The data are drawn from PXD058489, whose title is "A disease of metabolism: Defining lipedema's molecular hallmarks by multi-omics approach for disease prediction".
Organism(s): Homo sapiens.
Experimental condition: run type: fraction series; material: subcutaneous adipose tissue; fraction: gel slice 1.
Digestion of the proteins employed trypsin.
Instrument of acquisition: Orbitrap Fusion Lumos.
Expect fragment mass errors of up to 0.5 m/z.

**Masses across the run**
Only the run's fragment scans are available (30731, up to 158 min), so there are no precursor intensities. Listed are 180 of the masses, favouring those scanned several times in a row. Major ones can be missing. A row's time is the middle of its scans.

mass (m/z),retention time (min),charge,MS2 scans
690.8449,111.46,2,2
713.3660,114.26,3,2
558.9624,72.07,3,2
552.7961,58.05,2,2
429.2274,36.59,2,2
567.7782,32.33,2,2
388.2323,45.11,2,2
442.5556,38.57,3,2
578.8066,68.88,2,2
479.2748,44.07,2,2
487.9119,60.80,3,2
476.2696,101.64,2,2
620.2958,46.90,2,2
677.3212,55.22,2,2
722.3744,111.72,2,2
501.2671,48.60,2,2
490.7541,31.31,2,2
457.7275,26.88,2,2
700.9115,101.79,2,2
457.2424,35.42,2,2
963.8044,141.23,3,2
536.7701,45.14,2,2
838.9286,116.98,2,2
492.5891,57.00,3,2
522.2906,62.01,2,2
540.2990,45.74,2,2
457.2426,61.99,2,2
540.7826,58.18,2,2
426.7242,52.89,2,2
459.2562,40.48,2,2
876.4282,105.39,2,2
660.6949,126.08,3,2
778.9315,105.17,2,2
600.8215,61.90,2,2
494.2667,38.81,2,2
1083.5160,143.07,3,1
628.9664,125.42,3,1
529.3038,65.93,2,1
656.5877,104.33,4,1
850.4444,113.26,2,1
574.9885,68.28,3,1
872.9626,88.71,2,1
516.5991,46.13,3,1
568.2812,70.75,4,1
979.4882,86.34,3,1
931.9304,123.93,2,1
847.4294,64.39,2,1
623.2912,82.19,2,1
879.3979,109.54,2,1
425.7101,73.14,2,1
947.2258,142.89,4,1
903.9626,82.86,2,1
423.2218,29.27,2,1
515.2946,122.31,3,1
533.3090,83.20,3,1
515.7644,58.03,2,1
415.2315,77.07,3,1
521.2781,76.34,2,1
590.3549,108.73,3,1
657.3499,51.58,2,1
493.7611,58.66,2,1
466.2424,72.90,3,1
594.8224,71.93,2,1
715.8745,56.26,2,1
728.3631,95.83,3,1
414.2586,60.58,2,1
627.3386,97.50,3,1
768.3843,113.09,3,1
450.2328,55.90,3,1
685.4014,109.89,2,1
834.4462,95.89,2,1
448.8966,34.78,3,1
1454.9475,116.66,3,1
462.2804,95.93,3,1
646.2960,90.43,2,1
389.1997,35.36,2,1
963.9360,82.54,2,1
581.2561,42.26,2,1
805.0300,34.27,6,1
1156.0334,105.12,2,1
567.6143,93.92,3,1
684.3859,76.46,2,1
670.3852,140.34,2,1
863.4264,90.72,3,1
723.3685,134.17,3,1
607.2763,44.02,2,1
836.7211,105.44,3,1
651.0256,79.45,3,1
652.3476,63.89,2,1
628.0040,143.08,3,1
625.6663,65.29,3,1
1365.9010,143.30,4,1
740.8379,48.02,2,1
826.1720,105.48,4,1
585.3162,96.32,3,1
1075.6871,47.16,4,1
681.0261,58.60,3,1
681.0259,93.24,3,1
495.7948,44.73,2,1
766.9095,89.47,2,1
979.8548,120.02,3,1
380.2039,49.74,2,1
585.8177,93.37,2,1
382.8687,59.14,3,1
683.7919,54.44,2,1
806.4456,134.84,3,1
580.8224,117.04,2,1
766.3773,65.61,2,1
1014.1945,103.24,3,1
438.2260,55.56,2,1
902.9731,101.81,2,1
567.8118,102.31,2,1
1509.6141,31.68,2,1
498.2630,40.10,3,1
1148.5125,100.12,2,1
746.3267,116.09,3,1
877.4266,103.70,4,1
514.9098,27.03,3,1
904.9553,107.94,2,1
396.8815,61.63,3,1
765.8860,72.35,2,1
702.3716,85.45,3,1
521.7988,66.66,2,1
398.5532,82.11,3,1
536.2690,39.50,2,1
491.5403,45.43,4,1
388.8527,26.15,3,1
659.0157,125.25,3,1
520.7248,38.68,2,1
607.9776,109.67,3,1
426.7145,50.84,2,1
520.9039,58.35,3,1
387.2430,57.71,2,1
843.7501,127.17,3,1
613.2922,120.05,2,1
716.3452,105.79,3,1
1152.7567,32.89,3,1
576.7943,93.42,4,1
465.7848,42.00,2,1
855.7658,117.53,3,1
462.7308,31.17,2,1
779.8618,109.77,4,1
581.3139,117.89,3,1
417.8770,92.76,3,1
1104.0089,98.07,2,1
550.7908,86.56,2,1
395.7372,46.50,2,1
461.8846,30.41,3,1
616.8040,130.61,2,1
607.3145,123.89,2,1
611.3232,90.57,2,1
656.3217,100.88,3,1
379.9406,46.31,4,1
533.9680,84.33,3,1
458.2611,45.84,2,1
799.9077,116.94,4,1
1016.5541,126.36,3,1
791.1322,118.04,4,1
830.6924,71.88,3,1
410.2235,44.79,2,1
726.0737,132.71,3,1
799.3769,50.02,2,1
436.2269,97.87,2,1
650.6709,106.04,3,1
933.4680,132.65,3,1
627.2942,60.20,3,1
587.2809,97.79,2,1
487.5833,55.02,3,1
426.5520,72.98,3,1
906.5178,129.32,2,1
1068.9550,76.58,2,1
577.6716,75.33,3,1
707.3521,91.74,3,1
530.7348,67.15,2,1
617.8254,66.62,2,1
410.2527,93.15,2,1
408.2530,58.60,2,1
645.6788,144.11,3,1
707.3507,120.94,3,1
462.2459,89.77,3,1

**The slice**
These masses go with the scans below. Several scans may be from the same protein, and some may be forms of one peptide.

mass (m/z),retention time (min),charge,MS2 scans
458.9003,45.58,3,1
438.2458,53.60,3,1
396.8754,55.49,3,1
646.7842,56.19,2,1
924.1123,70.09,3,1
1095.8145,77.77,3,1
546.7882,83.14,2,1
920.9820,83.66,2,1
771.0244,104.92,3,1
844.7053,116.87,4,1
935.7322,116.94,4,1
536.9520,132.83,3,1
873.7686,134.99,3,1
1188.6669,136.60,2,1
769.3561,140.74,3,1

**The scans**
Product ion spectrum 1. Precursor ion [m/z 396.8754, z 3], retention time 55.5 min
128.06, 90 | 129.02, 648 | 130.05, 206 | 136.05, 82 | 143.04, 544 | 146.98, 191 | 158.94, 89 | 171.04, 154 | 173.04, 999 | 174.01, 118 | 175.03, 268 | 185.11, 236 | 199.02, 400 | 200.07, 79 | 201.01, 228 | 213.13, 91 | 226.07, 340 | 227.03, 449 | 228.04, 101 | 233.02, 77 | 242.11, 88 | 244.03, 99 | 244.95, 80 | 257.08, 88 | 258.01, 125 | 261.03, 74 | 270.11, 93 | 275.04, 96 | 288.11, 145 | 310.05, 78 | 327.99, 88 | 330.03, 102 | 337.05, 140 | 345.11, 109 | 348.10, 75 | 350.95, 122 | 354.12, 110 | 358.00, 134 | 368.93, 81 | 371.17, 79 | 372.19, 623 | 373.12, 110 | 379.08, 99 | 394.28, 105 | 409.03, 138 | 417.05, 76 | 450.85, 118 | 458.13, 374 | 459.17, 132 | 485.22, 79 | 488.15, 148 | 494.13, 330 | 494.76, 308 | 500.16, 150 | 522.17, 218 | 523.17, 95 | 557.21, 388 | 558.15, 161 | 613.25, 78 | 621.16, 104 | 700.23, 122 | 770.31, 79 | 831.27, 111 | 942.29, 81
Peaks accounted for:
y1+: 146.98
y2+: 275.04
y3+: 372.19
y4+: 500.16
y5+: 613.25
y6+: 700.23
y6++: 350.95
y7+: 831.27
b3+: 358.00
b6++: 345.11
b7++: 409.03
b8++: 458.13
b9++: 522.17
y1-H2O+: 129.02
y2-H2O+: 257.08
y2-NH3+: 258.01
y3-H2O+: 354.12
a2+: 201.01
a3+: 330.03
y3+ 13C: 373.12
Best candidate: MPEMSIKPQK
Estimated confidence: highly likely, 95%

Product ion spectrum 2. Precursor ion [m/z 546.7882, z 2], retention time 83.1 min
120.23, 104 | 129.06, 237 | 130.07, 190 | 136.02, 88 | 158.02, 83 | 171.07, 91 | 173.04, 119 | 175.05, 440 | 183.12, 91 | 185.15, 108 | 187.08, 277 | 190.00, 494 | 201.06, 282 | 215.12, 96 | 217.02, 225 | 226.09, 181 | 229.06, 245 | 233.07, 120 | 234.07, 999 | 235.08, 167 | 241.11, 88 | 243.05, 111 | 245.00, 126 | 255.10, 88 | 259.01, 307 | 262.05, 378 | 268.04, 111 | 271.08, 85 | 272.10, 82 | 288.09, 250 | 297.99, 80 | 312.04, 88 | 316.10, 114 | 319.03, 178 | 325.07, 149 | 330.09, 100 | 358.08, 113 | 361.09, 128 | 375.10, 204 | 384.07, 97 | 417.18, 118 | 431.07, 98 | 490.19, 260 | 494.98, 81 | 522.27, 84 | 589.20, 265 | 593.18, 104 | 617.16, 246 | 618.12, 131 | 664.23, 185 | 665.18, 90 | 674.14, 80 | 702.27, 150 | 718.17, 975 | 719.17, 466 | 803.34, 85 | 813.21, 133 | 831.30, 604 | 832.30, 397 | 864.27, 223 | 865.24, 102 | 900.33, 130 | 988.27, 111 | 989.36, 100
Peaks accounted for:
y1+: 175.05
y3+: 375.10
y4+: 522.27
y5+: 593.18
y6+: 664.23
y8+: 864.27
b2+: 229.06
b3+: 316.10
b7+: 718.17
y1-NH3+: 158.02
y3-NH3+: 358.08
b3-H2O+: 297.99
b9-H2O+: 900.33
a2+: 201.06
a3+: 288.09
y6+ 13C: 665.18
b7+ 13C: 719.17
y8+ 13C: 865.24
Best candidate: VESLAAFAER
Estimated confidence: highly likely, 95%

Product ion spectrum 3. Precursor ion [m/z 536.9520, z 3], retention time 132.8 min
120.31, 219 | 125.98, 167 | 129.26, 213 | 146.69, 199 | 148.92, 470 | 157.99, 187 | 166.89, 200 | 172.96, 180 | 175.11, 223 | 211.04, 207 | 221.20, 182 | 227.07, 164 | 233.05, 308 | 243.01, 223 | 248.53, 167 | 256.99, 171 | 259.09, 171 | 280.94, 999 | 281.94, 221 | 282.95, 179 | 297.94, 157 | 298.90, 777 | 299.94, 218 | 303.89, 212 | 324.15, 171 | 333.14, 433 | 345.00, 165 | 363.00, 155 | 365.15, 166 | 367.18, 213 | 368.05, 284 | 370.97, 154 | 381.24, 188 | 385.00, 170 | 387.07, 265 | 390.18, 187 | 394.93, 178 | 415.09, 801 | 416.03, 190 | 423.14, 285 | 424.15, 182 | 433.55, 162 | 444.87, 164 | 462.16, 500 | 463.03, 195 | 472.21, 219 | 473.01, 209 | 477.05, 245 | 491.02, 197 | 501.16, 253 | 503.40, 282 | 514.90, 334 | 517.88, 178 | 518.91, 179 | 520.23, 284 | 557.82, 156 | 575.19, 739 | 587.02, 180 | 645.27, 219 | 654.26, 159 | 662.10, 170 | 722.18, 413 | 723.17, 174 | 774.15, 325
Peaks accounted for:
y1+: 175.11
y3+: 333.14
y4+: 462.16
y5+: 575.19
y6+: 722.18
b2+: 256.99
b3+: 385.00
b5+: 645.27
b6+: 774.15
b8++: 517.88
b3-NH3+: 368.05
y4+ 13C: 463.03
y6+ 13C: 723.17
Best candidate: QQQFLEIFLEGTR
Estimated confidence: almost certain, 99%

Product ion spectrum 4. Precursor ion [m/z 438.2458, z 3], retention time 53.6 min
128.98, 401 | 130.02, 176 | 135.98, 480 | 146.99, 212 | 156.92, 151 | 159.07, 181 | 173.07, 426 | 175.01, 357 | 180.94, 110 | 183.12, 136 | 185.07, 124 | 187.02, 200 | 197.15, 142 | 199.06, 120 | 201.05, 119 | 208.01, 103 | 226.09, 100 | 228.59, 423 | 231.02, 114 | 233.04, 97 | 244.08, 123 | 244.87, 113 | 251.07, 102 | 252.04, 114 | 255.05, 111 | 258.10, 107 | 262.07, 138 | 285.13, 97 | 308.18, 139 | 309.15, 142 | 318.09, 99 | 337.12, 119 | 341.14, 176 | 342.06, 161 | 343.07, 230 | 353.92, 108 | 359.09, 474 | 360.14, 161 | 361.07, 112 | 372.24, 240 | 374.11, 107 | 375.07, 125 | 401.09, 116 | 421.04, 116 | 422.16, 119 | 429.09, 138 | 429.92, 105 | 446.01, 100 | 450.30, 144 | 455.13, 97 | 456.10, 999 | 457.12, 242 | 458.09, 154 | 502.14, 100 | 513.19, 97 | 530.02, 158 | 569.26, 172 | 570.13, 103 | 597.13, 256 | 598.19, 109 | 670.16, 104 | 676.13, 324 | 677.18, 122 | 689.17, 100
Peaks accounted for:
y1+: 175.01
y2+: 262.07
y3+: 359.09
y4+: 456.10
y4++: 228.59
y5+: 569.26
b4+: 401.09
b4++: 201.05
y2-H2O+: 244.08
y3-H2O+: 341.14
b3-H2O+: 255.05
y3+ 13C: 360.14
y4+ 13C: 457.12
Best candidate: SGKQEITLPPSR
Estimated confidence: almost certain, 99%

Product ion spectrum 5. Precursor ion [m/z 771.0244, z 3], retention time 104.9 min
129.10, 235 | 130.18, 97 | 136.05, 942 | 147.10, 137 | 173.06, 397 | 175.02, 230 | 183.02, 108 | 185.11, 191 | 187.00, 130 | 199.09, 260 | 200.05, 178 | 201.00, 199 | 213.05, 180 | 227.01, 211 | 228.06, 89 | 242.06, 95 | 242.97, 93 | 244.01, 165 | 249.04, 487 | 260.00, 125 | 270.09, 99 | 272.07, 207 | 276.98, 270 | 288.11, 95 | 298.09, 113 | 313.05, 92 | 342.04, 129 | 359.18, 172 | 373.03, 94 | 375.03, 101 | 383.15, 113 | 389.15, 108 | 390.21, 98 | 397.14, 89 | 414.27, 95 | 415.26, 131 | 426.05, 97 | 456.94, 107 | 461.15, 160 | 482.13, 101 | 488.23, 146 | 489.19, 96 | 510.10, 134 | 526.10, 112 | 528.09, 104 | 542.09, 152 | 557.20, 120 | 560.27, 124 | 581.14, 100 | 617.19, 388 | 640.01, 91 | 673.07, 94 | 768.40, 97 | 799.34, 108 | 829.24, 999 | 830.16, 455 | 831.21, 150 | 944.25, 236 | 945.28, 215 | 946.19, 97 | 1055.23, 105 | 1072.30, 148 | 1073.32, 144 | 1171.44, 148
Peaks accounted for:
y1+: 175.02
y2+: 288.11
y3+: 359.18
y4+: 488.23
y5+: 617.19
y7+: 829.24
y7++: 415.26
y8+: 944.25
y9+: 1072.30
b2+: 227.01
b3+: 298.09
b4+: 426.05
b5+: 557.20
y3-NH3+: 342.04
a2+: 199.09
a3+ or y2-H2O+: 270.09
b8-NH3+ or y13++: 799.34
y7+ 13C: 830.16
Best candidate: ILAQMTGTEFM[Oxidation]QDPDEEALR
Estimated confidence: highly likely, 95%
Competing matches: ILAQM[Oxidation]TGTEFMQDPDEEALR, less likely, 5%
Localization is not certain.

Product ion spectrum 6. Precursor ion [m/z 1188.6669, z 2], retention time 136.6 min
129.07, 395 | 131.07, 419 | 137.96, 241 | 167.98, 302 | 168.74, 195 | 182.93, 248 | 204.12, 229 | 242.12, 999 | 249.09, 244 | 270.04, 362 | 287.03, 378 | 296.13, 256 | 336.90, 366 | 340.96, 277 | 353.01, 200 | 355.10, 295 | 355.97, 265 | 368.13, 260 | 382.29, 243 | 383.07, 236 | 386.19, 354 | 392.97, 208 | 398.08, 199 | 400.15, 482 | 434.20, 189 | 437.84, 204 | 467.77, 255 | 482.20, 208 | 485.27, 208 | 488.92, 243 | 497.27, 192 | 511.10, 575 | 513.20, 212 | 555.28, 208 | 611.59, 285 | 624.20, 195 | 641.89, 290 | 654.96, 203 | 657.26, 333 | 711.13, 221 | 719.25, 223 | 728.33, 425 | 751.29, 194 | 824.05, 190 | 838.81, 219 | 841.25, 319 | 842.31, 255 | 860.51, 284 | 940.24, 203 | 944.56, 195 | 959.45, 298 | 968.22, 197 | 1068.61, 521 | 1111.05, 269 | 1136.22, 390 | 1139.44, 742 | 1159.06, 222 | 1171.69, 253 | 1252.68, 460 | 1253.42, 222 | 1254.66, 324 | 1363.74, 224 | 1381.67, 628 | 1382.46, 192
Peaks accounted for: nothing assigned
Best candidate: no reliable match

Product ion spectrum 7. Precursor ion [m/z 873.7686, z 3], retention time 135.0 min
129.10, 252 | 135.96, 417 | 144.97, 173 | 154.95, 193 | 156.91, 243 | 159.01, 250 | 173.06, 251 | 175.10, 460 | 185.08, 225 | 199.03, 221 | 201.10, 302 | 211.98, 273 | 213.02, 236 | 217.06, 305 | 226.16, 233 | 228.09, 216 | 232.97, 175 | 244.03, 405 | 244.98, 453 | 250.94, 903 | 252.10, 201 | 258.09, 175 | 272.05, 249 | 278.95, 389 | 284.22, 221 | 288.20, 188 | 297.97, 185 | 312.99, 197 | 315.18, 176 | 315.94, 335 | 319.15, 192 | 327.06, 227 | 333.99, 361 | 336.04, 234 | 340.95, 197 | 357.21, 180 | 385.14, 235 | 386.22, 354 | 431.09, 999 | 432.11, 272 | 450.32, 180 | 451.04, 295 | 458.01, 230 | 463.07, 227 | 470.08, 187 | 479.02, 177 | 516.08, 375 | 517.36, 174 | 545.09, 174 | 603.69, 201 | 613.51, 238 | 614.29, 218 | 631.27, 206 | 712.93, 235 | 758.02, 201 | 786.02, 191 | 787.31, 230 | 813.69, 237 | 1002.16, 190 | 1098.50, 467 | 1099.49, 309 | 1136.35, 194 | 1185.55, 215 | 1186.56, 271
Peaks accounted for:
y1+: 175.10
y2+: 272.05
y3+: 386.22
y5+: 613.51
y9+: 1098.50
y10+: 1185.55
b2+: 278.95
b3+: 336.04
b4+: 451.04
a2+: 250.94
immonium Y: 135.96
y9+ 13C: 1099.49
Best candidate: DYGDLPFADIPNDSPFQIVKNPR via the M+1 peak
Estimated confidence: highly likely, 90%

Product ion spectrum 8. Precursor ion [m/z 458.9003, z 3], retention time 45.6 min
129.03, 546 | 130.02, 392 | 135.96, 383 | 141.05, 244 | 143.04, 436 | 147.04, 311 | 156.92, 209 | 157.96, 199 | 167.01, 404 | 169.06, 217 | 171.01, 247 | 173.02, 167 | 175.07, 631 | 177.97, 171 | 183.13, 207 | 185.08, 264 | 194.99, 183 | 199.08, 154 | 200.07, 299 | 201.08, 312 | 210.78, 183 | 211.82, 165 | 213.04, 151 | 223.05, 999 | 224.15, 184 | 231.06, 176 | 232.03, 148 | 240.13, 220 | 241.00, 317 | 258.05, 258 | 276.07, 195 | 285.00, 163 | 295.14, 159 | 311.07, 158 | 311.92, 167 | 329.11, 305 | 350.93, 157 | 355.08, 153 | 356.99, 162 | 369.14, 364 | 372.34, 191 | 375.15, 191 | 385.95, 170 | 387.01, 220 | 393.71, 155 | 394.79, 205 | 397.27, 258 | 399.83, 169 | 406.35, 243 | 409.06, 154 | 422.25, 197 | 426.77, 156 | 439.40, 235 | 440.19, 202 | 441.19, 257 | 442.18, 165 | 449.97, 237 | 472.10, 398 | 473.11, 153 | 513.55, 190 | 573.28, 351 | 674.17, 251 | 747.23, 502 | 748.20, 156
Peaks accounted for:
y1+: 147.04
y11++: 573.28
b9++: 472.10
y1-H2O+: 129.03
Best candidate: QTDVAAEVKNDGK
Estimated confidence: about even, 50%
Competing matches: SYPASGHTTPLSR via the M+1 peak, less likely, 15%; something unlisted, less likely, 35%
More than one peptide fits the precursor and some of the fragments.

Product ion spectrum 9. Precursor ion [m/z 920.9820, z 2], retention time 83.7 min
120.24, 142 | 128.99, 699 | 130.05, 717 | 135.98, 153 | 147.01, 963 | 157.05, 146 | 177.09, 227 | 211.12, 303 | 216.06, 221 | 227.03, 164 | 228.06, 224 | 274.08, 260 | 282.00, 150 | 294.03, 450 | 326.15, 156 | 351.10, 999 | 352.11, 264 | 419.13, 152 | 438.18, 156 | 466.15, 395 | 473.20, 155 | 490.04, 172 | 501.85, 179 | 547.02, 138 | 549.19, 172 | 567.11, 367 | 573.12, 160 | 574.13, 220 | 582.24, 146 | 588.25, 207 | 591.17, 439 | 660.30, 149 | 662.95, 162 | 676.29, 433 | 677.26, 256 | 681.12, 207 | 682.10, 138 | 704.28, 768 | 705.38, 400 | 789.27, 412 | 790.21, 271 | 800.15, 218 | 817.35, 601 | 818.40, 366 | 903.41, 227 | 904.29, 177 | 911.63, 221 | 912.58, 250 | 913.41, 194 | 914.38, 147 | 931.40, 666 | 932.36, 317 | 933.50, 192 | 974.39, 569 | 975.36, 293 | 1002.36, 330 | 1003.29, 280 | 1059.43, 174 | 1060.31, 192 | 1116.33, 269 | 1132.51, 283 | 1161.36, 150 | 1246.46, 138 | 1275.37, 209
Peaks accounted for:
y1+: 147.01
y2+: 294.03
y3+: 351.10
y4+: 466.15
y5+: 567.11
y6+: 681.12
b3+: 419.13
b4+: 490.04
b5+: 591.17
b6+: 704.28
b7+: 817.35
b8+: 931.40
b9+: 1002.36
b9++: 501.85
b10+: 1059.43
y5-H2O+: 549.19
b4-NH3+: 473.20
b5-H2O+: 573.12
b5-NH3+: 574.13
a1+: 128.99
a2+: 228.06
a8+: 903.41
a11+: 1132.51
y13++ or a6+: 676.29
immonium Y: 135.98
y3+ 13C: 352.11
b6+ 13C: 705.38
b7+ 13C: 818.40
b8+ 13C: 932.36
Best candidate: RVYATILNAGTNTDGFK
Estimated confidence: almost certain, 99%

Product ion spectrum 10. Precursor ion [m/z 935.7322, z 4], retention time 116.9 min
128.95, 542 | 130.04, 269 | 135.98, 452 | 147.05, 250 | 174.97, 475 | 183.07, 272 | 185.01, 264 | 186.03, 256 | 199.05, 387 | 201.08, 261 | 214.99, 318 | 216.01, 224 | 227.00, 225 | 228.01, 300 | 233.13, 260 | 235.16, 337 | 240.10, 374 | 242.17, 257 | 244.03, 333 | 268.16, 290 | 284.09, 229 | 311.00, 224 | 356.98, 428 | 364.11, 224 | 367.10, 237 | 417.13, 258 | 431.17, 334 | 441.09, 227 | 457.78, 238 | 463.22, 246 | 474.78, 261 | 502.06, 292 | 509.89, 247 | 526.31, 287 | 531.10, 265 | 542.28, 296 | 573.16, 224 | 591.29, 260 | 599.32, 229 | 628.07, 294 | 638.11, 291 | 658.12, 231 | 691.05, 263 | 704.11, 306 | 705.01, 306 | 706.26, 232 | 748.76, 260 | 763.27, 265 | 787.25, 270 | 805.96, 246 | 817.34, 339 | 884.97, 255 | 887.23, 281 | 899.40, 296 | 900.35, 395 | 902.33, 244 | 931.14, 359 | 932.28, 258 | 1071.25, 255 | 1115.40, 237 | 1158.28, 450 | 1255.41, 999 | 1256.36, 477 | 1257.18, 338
Peaks accounted for:
y1+: 174.97
y5+: 658.12
y7+: 899.40
y9+: 1071.25
y10+: 1158.28
y11+: 1255.41
y11++: 628.07
b5+: 591.29
b6+: 704.11
b7+: 817.34
b5-H2O+: 573.16
a1+: 128.95
a2+: 228.01
y3++ or b3-H2O++: 201.08
immonium Y: 135.98
y11+ 13C: 1256.36
Best candidate: RVYATILNAGTNTDGFKEQGVTFPSGDIQEQLIR via the M+1 peak
Estimated confidence: more likely than not, 70%
Competing matches: RVYATILNAGTN[Deamidated]TDGFKEQGVTFPSGDIQEQLIR, less likely, 5%; something unlisted, less likely, 25%

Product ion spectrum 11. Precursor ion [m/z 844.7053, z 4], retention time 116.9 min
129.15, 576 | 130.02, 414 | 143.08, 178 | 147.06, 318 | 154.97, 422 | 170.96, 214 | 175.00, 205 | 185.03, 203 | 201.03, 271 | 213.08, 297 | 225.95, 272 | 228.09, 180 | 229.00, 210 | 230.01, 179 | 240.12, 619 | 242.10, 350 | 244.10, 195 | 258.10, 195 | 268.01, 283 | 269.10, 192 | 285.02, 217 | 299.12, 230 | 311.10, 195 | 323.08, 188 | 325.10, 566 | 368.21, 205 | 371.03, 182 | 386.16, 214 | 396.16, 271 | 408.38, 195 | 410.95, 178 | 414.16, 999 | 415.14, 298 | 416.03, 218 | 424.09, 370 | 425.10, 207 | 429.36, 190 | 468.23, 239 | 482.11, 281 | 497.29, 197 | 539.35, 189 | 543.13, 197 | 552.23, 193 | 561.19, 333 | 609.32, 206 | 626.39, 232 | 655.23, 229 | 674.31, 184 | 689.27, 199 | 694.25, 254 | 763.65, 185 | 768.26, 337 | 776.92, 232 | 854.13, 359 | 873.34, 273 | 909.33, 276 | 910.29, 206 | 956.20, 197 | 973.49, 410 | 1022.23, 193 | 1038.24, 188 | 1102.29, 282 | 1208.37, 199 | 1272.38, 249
Peaks accounted for:
y1+: 147.06
y4+: 414.16
y5+: 561.19
y6+: 689.27
y9+: 973.49
y10+: 1102.29
y12+: 1272.38
b3+: 258.10
b5+: 386.16
b18++: 776.92
b20++: 854.13
y1-H2O+: 129.15
y2-H2O+: 242.10
y3-H2O+: 299.12
y4-H2O+: 396.16
b3-H2O+: 240.12
b8-H2O+: 655.23
y4+ 13C: 415.14
Best candidate: GSLGATGEIKGPTVGGGLPGIGVQGLEGNLQM[Oxidation]PGIK
Estimated confidence: highly likely, 90%

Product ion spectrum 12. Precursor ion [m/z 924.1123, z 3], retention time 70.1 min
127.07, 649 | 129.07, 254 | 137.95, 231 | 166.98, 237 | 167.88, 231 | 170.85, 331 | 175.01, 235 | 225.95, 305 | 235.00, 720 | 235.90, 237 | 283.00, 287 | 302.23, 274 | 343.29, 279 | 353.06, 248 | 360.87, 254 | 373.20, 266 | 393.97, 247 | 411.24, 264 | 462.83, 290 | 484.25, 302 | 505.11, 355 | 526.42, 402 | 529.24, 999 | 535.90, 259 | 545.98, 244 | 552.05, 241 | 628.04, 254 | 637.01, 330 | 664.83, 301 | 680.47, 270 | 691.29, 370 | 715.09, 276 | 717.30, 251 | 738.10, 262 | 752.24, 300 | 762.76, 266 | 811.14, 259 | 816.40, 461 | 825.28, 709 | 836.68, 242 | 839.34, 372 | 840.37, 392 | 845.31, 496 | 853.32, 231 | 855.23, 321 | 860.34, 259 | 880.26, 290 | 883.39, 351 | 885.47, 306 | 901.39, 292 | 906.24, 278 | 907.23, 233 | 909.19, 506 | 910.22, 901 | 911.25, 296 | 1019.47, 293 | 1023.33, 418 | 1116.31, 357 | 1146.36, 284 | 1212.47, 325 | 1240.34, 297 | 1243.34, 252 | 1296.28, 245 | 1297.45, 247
Peaks accounted for: nothing assigned
Best candidate: not identified

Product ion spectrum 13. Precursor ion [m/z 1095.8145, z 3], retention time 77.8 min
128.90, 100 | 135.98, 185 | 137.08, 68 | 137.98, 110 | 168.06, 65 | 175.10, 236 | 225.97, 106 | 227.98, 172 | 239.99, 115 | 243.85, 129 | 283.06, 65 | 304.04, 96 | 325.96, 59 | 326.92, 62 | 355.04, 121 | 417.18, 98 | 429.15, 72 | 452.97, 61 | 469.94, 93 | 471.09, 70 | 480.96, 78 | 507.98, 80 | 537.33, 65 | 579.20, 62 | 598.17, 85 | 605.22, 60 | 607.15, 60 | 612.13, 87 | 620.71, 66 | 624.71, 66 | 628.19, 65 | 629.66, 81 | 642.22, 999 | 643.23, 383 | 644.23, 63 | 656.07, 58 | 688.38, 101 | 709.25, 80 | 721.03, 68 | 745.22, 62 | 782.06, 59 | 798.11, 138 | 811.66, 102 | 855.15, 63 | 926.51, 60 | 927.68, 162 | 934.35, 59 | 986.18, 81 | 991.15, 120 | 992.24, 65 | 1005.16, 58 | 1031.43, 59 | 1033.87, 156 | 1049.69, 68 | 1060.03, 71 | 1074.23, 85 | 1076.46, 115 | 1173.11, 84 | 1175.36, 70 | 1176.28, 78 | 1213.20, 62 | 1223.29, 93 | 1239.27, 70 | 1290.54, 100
Peaks accounted for:
y1+: 175.10
y2+: 304.04
y3+: 417.18
y5+: 642.22
b2+: 128.90
b3+: 227.98
b7+: 745.22
b20++: 1074.23
a10+: 1031.43
immonium Y: 135.98
y5+ 13C: 643.23
Best candidate: AGVYPEKDQAENEDGAQENTFSM[Oxidation]DPQLER via the M+1 peak
Estimated confidence: highly likely, 85%
Competing matches: something unlisted, less likely, 15%

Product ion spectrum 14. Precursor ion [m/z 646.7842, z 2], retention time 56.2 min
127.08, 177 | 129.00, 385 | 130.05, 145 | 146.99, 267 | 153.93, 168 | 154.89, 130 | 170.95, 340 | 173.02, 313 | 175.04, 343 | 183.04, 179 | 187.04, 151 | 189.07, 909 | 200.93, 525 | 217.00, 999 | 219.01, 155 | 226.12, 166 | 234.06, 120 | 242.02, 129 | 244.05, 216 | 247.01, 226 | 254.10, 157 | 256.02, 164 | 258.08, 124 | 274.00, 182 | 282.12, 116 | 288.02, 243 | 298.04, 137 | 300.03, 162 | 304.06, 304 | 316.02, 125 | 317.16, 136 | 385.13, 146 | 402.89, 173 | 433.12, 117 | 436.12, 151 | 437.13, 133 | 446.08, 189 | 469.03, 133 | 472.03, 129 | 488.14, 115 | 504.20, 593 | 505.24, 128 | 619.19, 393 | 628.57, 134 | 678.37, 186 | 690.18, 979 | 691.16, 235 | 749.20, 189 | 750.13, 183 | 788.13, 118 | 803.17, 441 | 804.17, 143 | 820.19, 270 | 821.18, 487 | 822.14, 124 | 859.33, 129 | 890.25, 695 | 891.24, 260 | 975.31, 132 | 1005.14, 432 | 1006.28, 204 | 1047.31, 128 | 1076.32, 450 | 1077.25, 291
Peaks accounted for:
y1+: 146.99
y7+: 890.25
y9+: 1076.32
b2+: 217.00
b3+: 274.00
b4+: 402.89
b7+: 749.20
y1-H2O+: 129.00
y2-H2O+: 258.08
b3-H2O+: 256.02
b4-H2O+: 385.13
a2+: 189.07
y7+ 13C: 891.24
y9+ 13C: 1077.25
Best candidate: ESGEKM[Oxidation]AHMEK
Estimated confidence: more likely than not, 70%
Competing matches: ESGEKMAHM[Oxidation]EK, less likely, 25%
Localization is not certain.

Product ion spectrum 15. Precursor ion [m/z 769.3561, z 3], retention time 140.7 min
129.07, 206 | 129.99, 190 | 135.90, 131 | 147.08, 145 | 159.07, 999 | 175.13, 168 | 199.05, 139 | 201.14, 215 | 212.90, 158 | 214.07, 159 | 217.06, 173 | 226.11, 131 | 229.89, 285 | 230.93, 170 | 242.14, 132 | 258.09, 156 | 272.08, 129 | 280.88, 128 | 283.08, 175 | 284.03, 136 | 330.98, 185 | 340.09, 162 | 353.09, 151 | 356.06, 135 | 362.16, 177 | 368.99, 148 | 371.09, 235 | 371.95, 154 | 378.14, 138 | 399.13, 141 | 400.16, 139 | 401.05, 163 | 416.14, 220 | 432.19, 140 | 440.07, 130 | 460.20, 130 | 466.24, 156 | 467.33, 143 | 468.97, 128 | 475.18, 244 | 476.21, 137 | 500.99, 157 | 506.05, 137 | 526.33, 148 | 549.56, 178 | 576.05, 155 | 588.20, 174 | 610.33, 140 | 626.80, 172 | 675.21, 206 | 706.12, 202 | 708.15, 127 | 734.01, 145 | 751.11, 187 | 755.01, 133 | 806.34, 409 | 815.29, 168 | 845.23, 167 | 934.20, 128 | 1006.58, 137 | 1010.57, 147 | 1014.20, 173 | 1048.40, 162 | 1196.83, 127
Peaks accounted for:
y1+: 147.08
y4+: 362.16
y5+: 475.18
y6+: 588.20
y7+: 675.21
y8+: 806.34
y13++: 706.12
b2+: 229.89
b3+: 416.14
b12++: 751.11
y1-H2O+: 129.07
b2-NH3+: 212.90
b3-NH3+: 399.13
immonium W: 159.07
Best candidate: DNWVSFM[Oxidation]DTM[Oxidation]LQMSILGSAK
Estimated confidence: highly likely, 95%

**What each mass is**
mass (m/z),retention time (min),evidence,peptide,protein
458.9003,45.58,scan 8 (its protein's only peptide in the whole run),QTDVAAEVKNDGK (only a guess),"ZNF217, if the peptide is right (rests on one peptide)"
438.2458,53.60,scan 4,SGKQEITLPPSR,MCAM
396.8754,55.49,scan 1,MPEMSIKPQK,AHNAK
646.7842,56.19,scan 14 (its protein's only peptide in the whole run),ESGEKM[Oxidation]AHMEK (site uncertain),BICD1 (rests on one peptide)
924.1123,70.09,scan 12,unlabelled,-
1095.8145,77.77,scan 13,AGVYPEKDQAENEDGAQENTFSM[Oxidation]DPQLER via the M+1 peak,DNM2
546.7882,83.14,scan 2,VESLAAFAER,RYR1
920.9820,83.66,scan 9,RVYATILNAGTNTDGFK,FASN
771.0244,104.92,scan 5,ILAQMTGTEFM[Oxidation]QDPDEEALR (site uncertain),LDB3
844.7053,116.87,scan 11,GSLGATGEIKGPTVGGGLPGIGVQGLEGNLQM[Oxidation]PGIK,AHNAK
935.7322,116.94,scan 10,RVYATILNAGTNTDGFKEQGVTFPSGDIQEQLIR via the M+1 peak (uncertain),"FASN, if the peptide is right"
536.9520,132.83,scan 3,QQQFLEIFLEGTR,GPAM
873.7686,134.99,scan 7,DYGDLPFADIPNDSPFQIVKNPR via the M+1 peak,ARG1
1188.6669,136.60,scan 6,unlabelled,-
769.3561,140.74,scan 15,DNWVSFM[Oxidation]DTM[Oxidation]LQMSILGSAK,FASN

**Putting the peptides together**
- Scans 1 and 11: 2 peptides of Neuroblast differentiation-associated protein AHNAK (AHNAK, Q09666). These scans cover residues 1441-1450 and 5463-5498 of its 5890 residues.
- Scans 9 and 15: 2 peptides of Fatty acid synthase (FASN, P49327). These scans cover residues 241-257 and 1024-1043 of its 2511 residues. Scan 10 may belong here too.